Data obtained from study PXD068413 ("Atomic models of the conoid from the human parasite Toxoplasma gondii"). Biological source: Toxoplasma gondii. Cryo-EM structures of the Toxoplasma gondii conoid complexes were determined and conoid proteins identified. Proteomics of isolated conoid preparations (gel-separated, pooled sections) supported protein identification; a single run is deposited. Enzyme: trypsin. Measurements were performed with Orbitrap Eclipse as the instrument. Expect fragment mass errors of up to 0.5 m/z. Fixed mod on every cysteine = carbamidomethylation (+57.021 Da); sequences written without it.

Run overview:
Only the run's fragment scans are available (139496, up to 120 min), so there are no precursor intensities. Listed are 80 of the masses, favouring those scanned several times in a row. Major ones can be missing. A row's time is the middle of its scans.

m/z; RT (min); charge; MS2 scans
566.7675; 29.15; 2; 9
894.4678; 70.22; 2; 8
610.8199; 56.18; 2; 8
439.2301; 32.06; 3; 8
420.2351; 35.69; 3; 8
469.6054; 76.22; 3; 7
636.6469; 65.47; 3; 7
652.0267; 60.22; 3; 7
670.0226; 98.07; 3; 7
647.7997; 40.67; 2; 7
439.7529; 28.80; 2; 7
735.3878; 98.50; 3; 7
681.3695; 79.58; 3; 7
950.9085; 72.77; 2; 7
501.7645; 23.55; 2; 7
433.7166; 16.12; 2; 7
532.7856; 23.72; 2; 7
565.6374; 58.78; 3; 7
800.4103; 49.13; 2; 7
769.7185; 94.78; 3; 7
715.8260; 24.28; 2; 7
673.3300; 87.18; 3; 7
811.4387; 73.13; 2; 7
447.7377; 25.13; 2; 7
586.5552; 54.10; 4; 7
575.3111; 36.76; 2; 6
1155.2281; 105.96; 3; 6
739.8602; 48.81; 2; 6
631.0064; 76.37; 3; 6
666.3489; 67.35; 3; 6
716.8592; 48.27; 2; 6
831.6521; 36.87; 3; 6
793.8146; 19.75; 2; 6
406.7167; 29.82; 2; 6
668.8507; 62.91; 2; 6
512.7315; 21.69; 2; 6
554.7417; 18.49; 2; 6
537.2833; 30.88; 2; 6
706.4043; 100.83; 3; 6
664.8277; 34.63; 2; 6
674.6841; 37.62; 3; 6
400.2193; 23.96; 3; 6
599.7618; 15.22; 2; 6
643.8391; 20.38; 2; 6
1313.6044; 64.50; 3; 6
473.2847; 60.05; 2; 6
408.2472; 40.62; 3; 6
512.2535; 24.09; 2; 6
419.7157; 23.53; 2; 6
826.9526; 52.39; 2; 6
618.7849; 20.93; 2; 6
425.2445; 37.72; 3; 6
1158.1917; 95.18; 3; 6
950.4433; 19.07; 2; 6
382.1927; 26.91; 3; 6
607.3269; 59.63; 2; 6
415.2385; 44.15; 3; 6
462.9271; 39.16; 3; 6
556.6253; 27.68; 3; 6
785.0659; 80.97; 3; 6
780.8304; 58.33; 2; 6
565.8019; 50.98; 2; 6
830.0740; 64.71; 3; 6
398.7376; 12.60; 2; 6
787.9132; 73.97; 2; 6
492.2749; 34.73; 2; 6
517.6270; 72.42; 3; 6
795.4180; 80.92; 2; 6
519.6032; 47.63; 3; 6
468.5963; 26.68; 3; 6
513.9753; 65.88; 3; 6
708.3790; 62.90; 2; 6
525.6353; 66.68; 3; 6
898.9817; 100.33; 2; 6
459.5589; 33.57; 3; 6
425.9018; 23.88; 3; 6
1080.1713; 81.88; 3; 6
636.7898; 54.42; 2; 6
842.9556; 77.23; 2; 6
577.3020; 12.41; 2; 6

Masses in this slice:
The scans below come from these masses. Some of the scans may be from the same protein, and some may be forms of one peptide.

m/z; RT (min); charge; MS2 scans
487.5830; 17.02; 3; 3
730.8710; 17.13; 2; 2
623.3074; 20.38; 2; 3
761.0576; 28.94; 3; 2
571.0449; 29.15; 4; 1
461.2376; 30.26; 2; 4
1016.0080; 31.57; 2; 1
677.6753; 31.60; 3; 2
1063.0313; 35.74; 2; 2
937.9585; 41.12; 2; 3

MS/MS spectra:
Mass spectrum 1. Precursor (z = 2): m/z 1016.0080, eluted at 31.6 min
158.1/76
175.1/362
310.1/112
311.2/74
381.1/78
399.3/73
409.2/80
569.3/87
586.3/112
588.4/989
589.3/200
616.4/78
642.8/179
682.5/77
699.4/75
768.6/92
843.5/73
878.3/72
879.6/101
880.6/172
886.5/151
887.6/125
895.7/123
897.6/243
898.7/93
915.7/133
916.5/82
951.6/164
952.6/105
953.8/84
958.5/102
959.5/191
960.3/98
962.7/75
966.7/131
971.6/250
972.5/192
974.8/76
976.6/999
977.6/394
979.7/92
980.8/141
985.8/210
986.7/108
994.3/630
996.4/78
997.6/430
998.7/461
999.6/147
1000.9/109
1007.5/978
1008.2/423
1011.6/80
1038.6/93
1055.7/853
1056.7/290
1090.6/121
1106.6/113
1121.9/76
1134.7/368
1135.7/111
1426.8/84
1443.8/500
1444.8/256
Fragment annotation:
y1	175.1
y5	588.4
y8	897.6
y9	998.7
y10	1055.7
b6	616.4
b10	976.6
b12	1134.7
b15	1443.8
y1-NH3	158.1
y8-NH3	880.6
y10-NH3	1038.6
b4-NH3	399.3
b7-H2O	699.4
b9-H2O	843.5
b10-H2O	958.5
b10-NH3	959.5
b15-NH3	1426.8
a12	1106.6
y8-H2O or b18^2	879.6
p-H2O^2	1007.5
y5+i	589.3
y8+i	898.7
b10-NH3+i	960.3
b10+i	977.6
y9+i	999.6
y10+i	1056.7
b12+i	1135.7
b15+i	1444.8
Candidate: RTGTLSTGSDGTPPDVQSVR (confidence 0.90)
Source protein: Uncharacterized protein (TGME49_238380, A0A125YKM9)

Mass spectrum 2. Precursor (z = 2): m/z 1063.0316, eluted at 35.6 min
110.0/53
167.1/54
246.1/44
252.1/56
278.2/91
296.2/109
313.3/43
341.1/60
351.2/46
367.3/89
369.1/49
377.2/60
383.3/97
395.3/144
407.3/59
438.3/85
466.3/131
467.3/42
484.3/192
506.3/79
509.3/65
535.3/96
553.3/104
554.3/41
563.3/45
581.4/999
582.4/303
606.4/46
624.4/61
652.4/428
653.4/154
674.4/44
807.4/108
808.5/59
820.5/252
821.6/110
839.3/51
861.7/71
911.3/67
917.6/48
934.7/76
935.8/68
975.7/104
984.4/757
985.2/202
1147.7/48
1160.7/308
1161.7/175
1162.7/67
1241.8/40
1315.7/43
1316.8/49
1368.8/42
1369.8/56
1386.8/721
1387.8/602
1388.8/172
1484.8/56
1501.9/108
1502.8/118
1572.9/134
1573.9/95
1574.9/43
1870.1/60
Fragment annotation:
y2	246.1
y3	383.3
y4	484.3
y6	652.4
y8	820.5
y9	934.7
y11	1160.7
y13	1386.8
y14	1501.9
y15	1572.9
y18	1870.1
y19^2	984.4
b6	553.3
b7	624.4
y4-H2O	466.3
y9-NH3	917.6
y13-H2O	1368.8
y13-NH3	1369.8
y14-NH3	1484.8
b6-H2O	535.3
b7-H2O	606.4
imm H	110.0
b6+i	554.3
y6+i	653.4
y8+i	821.6
y11+i	1161.7
y13+i	1387.8
y14+i	1502.8
y15+i	1573.9
Candidate: ASPPTVADPEPENPAPATHVK (confidence 0.98)
Source protein: Uncharacterized protein (TGME49_238380, A0A125YKM9)

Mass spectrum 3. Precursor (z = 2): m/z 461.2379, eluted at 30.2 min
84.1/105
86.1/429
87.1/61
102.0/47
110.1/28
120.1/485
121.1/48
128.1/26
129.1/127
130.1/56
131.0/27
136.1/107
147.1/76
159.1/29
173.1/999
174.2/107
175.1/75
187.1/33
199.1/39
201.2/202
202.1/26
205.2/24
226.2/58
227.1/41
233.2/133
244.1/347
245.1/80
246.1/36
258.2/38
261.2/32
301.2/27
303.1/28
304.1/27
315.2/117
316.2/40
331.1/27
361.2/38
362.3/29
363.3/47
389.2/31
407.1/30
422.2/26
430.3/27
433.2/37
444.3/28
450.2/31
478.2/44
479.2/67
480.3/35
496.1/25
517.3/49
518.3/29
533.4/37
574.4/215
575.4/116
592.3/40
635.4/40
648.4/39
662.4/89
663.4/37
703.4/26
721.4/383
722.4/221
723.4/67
Fragment annotation:
y1	147.1
y2	244.1
y3	315.2
y4	430.3
y5	517.3
y6	574.4
y7	721.4
b2	201.2
y1-H2O	129.1
y2-H2O	226.2
y7-H2O	703.4
a2	173.1
imm L/I	86.1
imm F	120.1
y7+i	722.4
Candidate: SLFGSDAPK (confidence 0.99)
Source protein: Uncharacterized protein (TGME49_238380, A0A125YKM9)

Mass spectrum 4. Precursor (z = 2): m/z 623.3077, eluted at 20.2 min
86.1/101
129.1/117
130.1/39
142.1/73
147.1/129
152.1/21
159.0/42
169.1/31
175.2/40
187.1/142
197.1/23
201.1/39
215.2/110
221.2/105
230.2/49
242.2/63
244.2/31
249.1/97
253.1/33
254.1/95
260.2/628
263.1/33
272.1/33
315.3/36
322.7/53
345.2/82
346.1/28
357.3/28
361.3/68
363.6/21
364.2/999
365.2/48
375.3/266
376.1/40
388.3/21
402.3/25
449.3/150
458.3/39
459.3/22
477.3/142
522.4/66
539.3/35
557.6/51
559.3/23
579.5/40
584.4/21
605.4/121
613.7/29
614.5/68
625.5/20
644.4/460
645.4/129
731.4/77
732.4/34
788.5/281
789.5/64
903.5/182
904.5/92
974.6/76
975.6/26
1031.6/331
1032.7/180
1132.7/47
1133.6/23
Fragment annotation:
y1	175.2
y3	361.3
y6	644.4
y7	731.4
y8	788.5
y9	903.5
y10	974.6
y11	1031.6
y12	1132.7
b2	215.2
b3	272.1
b2-H2O	197.1
b3-H2O	254.1
b7-H2O	584.4
a2	187.1
a4	315.3
p-H2O^2	614.5
y6+i	645.4
y7+i	732.4
y8+i	789.5
y9+i	904.5
y10+i	975.6
y11+i	1032.7
y12+i	1133.6
Candidate: LTGADGSPADVSR (confidence 0.99)
Source protein: Uncharacterized protein (TGME49_238380, A0A125YKM9)

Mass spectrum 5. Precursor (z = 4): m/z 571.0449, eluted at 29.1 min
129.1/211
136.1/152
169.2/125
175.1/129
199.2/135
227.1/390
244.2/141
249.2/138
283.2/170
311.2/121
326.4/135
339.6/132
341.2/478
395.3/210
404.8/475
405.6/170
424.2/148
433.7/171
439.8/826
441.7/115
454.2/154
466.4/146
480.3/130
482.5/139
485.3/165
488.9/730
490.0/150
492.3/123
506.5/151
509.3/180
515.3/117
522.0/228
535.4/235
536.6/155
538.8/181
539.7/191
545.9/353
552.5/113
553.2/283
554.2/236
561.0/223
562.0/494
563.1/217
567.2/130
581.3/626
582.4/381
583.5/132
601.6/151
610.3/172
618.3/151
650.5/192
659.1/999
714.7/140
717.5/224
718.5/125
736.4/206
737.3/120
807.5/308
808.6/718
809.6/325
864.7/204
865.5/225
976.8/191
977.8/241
Fragment annotation:
y1	175.1
y7	808.6
y7^2	404.8
y9^2	488.9
y10^2	545.9
y12^2	659.1
y12^3	439.8
b5	454.2
b6	553.2
y11^2 or y17^3	610.3
y7+i	809.6
Candidate: ASPPTVADPEPENPAPATHVKR (confidence 0.99)
Source protein: Uncharacterized protein (TGME49_238380, A0A125YKM9)

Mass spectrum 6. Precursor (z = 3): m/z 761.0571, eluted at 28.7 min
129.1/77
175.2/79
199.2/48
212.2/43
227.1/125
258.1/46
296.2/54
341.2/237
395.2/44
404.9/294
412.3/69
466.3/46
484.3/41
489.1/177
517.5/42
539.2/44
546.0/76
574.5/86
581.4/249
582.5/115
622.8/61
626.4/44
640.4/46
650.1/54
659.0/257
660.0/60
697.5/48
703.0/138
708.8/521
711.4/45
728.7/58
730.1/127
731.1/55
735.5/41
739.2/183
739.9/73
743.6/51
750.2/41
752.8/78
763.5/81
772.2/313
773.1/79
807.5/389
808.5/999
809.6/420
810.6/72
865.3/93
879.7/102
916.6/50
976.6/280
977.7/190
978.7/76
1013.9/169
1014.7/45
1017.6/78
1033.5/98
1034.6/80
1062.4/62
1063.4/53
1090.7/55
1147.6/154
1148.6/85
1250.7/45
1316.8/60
The same neutral mass as scan 5, at another charge and at about the same time. The peaks in common include scan 5's y1, y7, y7^2, y9^2, y10^2 and y12^2.
Fragment annotation:
y1	175.2
y5	640.4
y7	808.5
y7^2	404.9
y8	879.7
y9	976.6
y9^2	489.1
y10	1090.7
y10^2	546.0
y12	1316.8
y12^2	659.0
y14^2	772.2
y16^2	865.3
y19^2	1013.9
y20^3	708.8
b8	739.2
y7+i	809.6
y9+i	977.7
Candidate: ASPPTVADPEPENPAPATHVKR (confidence 0.99)
Source protein: Uncharacterized protein (TGME49_238380, A0A125YKM9)

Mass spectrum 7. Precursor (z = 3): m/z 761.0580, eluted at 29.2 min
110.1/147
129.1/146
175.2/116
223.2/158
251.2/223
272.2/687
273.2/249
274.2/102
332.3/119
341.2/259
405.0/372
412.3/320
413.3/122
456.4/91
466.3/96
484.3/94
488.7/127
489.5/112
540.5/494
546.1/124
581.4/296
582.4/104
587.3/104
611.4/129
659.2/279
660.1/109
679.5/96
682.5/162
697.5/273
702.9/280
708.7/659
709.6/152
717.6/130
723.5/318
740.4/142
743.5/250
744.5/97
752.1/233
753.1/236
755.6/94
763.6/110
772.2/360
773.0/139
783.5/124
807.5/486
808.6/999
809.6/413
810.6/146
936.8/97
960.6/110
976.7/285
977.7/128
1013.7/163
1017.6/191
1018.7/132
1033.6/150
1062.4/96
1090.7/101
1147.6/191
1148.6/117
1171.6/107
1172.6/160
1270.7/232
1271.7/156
The same neutral mass as scan 5, at another charge and at about the same time. Recurring here: that scan's y1, y7, y7^2, y10^2 and y12^2.
Fragment annotation:
y1	175.2
y7	808.6
y7^2	405.0
y9	976.7
y10	1090.7
y10^2	546.1
y12^2	659.2
y13^2	723.5
y14^2	772.2
y19^2	1013.7
y20^3	708.7
b12-H2O^2	587.3
b11 or y20^2	1062.4
imm H	110.1
y7+i	809.6
y9+i	977.7
Candidate: ASPPTVADPEPENPAPATHVKR (confidence 0.90)
Source protein: Uncharacterized protein (TGME49_238380, A0A125YKM9)

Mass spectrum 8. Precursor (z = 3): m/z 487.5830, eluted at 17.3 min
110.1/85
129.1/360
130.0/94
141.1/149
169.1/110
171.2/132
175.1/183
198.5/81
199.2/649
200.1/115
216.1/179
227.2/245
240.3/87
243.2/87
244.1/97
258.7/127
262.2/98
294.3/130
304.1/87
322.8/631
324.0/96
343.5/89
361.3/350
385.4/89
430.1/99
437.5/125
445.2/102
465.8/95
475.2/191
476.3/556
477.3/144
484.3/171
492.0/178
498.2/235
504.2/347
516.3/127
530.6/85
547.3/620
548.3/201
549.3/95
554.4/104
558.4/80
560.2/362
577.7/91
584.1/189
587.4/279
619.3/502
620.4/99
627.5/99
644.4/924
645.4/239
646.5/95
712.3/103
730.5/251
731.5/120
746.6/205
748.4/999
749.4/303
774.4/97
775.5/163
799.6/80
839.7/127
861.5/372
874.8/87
Compared with scan 4, the neutral mass is about 215.13 Da heavier. The peaks in common include scan 4's y1, y3 and y6.
Fragment annotation:
y1	175.1
y2	262.2
y3	361.3
y4	476.3
y5	547.3
y6	644.4
y6^2	322.8
y11^2	516.3
b2	216.1
b8	730.5
b2-NH3	199.2
y2-H2O or b5^2	244.1
y4+i	477.3
y5+i	548.3
y6+i	645.4
Candidate: SKLTGADGSPADVSR (confidence 0.99)
Source protein: Uncharacterized protein (TGME49_238380, A0A125YKM9)

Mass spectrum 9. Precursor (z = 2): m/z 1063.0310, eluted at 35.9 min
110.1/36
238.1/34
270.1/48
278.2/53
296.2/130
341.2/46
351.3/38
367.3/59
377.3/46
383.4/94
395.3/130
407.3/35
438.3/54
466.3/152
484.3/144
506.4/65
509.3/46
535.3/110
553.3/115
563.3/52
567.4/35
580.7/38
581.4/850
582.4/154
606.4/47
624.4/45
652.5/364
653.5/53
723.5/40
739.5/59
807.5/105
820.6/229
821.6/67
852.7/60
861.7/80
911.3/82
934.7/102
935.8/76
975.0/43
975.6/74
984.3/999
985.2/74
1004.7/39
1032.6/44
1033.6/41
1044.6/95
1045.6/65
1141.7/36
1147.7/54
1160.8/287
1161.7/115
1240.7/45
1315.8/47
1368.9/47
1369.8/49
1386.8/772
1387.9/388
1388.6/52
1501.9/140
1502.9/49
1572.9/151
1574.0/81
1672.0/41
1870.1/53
Same precursor as scan 2 and at about the same time. Recurring here: that scan's y8, y9, y11, y13, y14, y15, y18 and y19^2.
Fragment annotation:
y3	383.4
y4	484.3
y6	652.5
y7	723.5
y8	820.6
y9	934.7
y11	1160.8
y13	1386.8
y14	1501.9
y15	1572.9
y16	1672.0
y18	1870.1
y19^2	984.3
b6	553.3
b7	624.4
b8	739.5
y4-H2O	466.3
y13-H2O	1368.9
y13-NH3	1369.8
b3-H2O	238.1
b6-H2O	535.3
b7-H2O	606.4
b11-H2O	1044.6
imm H	110.1
y6+i	653.5
y8+i	821.6
y11+i	1161.7
y13+i	1387.9
y14+i	1502.9
y15+i	1574.0
Candidate: ASPPTVADPEPENPAPATHVK (confidence 0.98)
Source protein: Uncharacterized protein (TGME49_238380, A0A125YKM9)

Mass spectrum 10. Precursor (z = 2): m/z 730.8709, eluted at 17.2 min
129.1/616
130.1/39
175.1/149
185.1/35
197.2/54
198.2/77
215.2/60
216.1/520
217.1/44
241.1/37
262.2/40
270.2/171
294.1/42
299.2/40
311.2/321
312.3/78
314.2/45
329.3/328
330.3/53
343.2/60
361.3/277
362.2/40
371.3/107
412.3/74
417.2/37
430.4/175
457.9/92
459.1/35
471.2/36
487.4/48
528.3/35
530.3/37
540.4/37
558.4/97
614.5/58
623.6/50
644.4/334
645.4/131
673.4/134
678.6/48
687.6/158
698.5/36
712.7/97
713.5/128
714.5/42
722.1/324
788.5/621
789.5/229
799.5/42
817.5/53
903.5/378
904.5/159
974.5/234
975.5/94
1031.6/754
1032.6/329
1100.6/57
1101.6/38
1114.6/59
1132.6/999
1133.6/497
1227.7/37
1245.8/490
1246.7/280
Same neutral mass as scan 8, at another charge and at about the same time. The peaks in common include scan 8's b2, y1, y2, y3 and y6.
Fragment annotation:
y1	175.1
y2	262.2
y3	361.3
y6	644.4
y8	788.5
y9	903.5
y10	974.5
y11	1031.6
y12	1132.6
y13	1245.8
y13^2	623.6
y14^2	687.6
b2	216.1
b3	329.3
b4	430.4
b5	487.4
b6	558.4
b7	673.4
b9	817.5
b10^2	457.9
b12	1100.6
y3-H2O	343.2
y12-H2O	1114.6
y13-H2O	1227.7
b2-H2O	198.2
b3-H2O	311.2
b4-H2O	412.3
b6-H2O	540.4
b9-H2O	799.5
b8-NH3 or y7-H2O	713.5
p-H2O^2	722.1
y3+i	362.2
y6+i	645.4
y8+i	789.5
y9+i	904.5
y10+i	975.5
y11+i	1032.6
b12+i	1101.6
y12+i	1133.6
y13+i	1246.7
Candidate: SKLTGADGSPADVSR (confidence 0.99)
Source protein: Uncharacterized protein (TGME49_238380, A0A125YKM9)

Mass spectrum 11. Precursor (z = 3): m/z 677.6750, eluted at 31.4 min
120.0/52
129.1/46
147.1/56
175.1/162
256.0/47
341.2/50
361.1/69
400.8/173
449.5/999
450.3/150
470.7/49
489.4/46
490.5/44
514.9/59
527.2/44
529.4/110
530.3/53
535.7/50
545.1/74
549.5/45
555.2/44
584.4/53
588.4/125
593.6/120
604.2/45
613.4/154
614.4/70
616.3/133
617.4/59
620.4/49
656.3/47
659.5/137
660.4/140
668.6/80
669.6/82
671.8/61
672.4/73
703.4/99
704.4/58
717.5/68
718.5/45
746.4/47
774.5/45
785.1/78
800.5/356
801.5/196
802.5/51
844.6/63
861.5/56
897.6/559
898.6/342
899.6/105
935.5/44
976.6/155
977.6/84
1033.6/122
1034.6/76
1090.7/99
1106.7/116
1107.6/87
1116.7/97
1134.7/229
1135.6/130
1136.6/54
Same neutral mass as scan 1, at another charge and at about the same time. Recurring here: scan 1's b10, b12, y1, y5 and y8.
Fragment annotation:
y1	175.1
y3	361.1
y4	489.4
y5	588.4
y6	703.4
y7	800.5
y7^2	400.8
y8	897.6
y8^2	449.5
b5	529.4
b7	717.5
b8	774.5
b9	861.5
b10	976.6
b11	1033.6
b12	1134.7
b9-NH3	844.6
b12-H2O	1116.7
a1	129.1
b6 or b13^2	616.3
y6+i	704.4
y7+i	801.5
y8+i	898.6
b10+i	977.6
b11+i	1034.6
b12+i	1135.6
Candidate: RTGTLSTGSDGTPPDVQSVR (confidence 0.99)
Source protein: Uncharacterized protein (TGME49_238380, A0A125YKM9)

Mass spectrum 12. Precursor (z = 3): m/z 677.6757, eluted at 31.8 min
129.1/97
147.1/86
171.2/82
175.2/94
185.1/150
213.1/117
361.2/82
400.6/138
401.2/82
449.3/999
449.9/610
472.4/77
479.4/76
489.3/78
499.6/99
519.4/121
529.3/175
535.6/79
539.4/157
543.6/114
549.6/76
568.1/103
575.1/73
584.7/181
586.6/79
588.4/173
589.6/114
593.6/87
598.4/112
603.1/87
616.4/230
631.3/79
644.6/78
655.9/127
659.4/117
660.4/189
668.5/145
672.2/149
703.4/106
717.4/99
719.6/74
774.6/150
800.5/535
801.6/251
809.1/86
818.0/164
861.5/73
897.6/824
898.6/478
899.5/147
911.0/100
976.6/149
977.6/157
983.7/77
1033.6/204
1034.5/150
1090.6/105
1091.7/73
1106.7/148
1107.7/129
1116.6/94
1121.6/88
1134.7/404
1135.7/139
Same precursor as scan 11 and at about the same time. Recurring here: that scan's b12, y1, y3, y5, y6, y7, y8 and y8^2.
Fragment annotation:
y1	175.2
y3	361.2
y5	588.4
y6	703.4
y7	800.5
y8	897.6
y8^2	449.3
b5	529.3
b7	717.4
b8	774.6
b9	861.5
b10	976.6
b11	1033.6
b12	1134.7
b12^2	568.1
y4-NH3	472.4
y10-H2O^2	519.4
b6-H2O	598.4
b12-H2O	1116.6
b14-H2O^2	655.9
b6 or b13^2	616.4
y7+i	801.6
y8+i	898.6
b11+i	1034.5
b12+i	1135.7
Candidate: RTGTLSTGSDGTPPDVQSVR (confidence 0.99)
Source protein: Uncharacterized protein (TGME49_238380, A0A125YKM9)

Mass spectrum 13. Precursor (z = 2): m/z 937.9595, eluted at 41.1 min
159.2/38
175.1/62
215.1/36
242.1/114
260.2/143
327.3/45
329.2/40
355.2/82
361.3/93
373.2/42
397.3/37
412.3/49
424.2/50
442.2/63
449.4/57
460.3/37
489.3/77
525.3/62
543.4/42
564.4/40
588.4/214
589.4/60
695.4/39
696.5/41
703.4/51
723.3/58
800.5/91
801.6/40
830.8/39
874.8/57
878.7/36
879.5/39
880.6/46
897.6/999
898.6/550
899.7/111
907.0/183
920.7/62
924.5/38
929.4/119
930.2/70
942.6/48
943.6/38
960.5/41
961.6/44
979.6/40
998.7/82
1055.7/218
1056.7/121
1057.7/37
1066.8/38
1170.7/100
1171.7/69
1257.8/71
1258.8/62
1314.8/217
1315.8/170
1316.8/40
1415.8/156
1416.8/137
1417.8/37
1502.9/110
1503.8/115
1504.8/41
Against scan 1, this peptide measures about 156.10 Da lighter. The peaks in common include that scan's y1, y5, y8, y9 and y10. Moved by the same mass: that scan's b6 to 460.3 (b5 here).
Fragment annotation:
y1	175.1
y3	361.3
y4	489.3
y5	588.4
y6	703.4
y7	800.5
y8	897.6
y9	998.7
y10	1055.7
y11	1170.7
y12	1257.8
y13	1314.8
y14	1415.8
y15	1502.9
b2	159.2
b3	260.2
b4	373.2
b5	460.3
y8-H2O	879.5
y8-NH3	880.6
b3-H2O	242.1
b4-H2O	355.2
b5-H2O	442.2
b6-H2O	543.4
b11-H2O	960.5
b11-NH3	961.6
p-H2O^2	929.4
y5+i	589.4
y7+i	801.6
y8+i	898.6
y10+i	1056.7
y11+i	1171.7
y12+i	1258.8
y13+i	1315.8
y14+i	1416.8
y15+i	1503.8
Candidate: TGTLSTGSDGTPPDVQSVR (confidence 0.99)
Source protein: Uncharacterized protein (TGME49_238380, A0A125YKM9)

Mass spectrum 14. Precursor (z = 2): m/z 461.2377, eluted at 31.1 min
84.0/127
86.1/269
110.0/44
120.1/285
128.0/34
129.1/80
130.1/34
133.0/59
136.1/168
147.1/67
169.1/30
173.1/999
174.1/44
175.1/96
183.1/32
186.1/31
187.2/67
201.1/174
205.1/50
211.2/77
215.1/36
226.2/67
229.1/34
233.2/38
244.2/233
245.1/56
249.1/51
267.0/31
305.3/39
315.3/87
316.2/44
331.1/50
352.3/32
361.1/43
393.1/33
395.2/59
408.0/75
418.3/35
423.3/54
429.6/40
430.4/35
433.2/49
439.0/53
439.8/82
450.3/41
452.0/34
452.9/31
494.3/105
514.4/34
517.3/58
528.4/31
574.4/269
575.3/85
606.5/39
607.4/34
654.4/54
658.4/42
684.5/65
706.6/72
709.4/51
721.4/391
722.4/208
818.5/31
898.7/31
Same precursor as scan 3. Shared peaks include scan 3's b2, y1, y2, y3, y5, y6 and y7.
Fragment annotation:
y1	147.1
y2	244.2
y3	315.3
y5	517.3
y6	574.4
y7	721.4
b2	201.1
y1-H2O	129.1
y2-H2O	226.2
b2-H2O	183.1
a2	173.1
imm L/I	86.1
imm F	120.1
y6+i	575.3
y7+i	722.4
Candidate: SLFGSDAPK (confidence 0.99)
Source protein: Uncharacterized protein (TGME49_238380, A0A125YKM9)

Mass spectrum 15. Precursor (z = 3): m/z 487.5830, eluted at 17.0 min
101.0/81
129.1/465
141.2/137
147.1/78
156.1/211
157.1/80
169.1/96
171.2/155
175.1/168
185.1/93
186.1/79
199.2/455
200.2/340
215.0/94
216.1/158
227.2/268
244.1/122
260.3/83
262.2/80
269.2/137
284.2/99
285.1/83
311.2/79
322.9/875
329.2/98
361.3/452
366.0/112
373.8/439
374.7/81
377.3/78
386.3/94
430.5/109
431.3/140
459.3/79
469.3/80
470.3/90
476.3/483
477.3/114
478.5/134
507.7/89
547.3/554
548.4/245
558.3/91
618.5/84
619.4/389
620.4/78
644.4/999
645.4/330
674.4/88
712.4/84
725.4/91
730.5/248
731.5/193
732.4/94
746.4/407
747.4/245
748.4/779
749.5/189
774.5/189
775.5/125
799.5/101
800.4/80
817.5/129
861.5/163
The same precursor as scan 8 and at about the same time. The peaks in common include that scan's b8, y1, y2, y3, y4, y5, y6 and y6^2.
Fragment annotation:
y1	175.1
y2	262.2
y3	361.3
y4	476.3
y5	547.3
y6	644.4
y6^2	322.9
b2	216.1
b3	329.2
b4	430.5
b6	558.3
b8	730.5
b8^2	366.0
b9	817.5
b2-NH3	199.2
b3-H2O	311.2
b5-NH3	470.3
b9-H2O	799.5
y4+i	477.3
y5+i	548.4
y6+i	645.4
Candidate: SKLTGADGSPADVSR (confidence 0.99)
Source protein: Uncharacterized protein (TGME49_238380, A0A125YKM9)

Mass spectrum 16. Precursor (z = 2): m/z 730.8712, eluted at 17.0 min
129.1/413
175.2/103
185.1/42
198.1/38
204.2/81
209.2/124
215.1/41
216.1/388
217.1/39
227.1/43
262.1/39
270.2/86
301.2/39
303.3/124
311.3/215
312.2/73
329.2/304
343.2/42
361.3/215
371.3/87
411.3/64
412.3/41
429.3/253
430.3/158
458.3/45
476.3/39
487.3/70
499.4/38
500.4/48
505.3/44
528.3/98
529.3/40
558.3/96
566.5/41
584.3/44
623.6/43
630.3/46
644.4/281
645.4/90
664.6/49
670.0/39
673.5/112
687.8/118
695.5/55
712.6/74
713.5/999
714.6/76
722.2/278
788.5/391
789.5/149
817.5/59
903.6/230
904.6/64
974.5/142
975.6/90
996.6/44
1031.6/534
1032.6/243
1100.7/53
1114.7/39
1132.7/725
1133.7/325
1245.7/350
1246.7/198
The same precursor as scan 10 and at about the same time. The peaks in common include that scan's y8, y9, y10, y11, y12, y13, y13^2 and y14^2.
Fragment annotation:
y1	175.2
y2	262.1
y3	361.3
y4	476.3
y6	644.4
y8	788.5
y9	903.6
y10	974.5
y11	1031.6
y12	1132.7
y13	1245.7
y13^2	623.6
y14^2	687.8
b2	216.1
b3	329.2
b5	487.3
b6	558.3
b7	673.5
b9	817.5
b12	1100.7
y3-H2O	343.2
y4-H2O	458.3
y12-H2O	1114.7
b2-H2O	198.1
b3-H2O	311.3
a3	301.2
p-H2O^2	722.2
y6+i	645.4
y8+i	789.5
y9+i	904.6
y10+i	975.6
y11+i	1032.6
y12+i	1133.7
y13+i	1246.7
Candidate: SKLTGADGSPADVSR (confidence 0.99)
Source protein: Uncharacterized protein (TGME49_238380, A0A125YKM9)

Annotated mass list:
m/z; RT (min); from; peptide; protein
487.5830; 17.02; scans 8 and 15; SKLTGADGSPADVSR; Uncharacterized protein (A0A125YKM9)
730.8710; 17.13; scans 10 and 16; SKLTGADGSPADVSR; Uncharacterized protein (A0A125YKM9)
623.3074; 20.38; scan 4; LTGADGSPADVSR; Uncharacterized protein (A0A125YKM9)
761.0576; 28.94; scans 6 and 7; ASPPTVADPEPENPAPATHVKR; Uncharacterized protein (A0A125YKM9)
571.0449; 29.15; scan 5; ASPPTVADPEPENPAPATHVKR; Uncharacterized protein (A0A125YKM9)
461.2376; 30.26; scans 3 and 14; SLFGSDAPK; Uncharacterized protein (A0A125YKM9)
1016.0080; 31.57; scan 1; RTGTLSTGSDGTPPDVQSVR; Uncharacterized protein (A0A125YKM9)
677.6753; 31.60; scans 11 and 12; RTGTLSTGSDGTPPDVQSVR; Uncharacterized protein (A0A125YKM9)
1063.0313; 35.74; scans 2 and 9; ASPPTVADPEPENPAPATHVK; Uncharacterized protein (A0A125YKM9)
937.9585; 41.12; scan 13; TGTLSTGSDGTPPDVQSVR; Uncharacterized protein (A0A125YKM9)

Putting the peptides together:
- Scans 1, 2, 3, 4, 5, 6, 7, 8, 9, 10, 11, 12, 13, 14, 15 and 16: 7 peptides of Uncharacterized protein (TGME49_238380, A0A125YKM9). These scans cover residues 140-161, 174-188 and 209-237 of its 880 residues.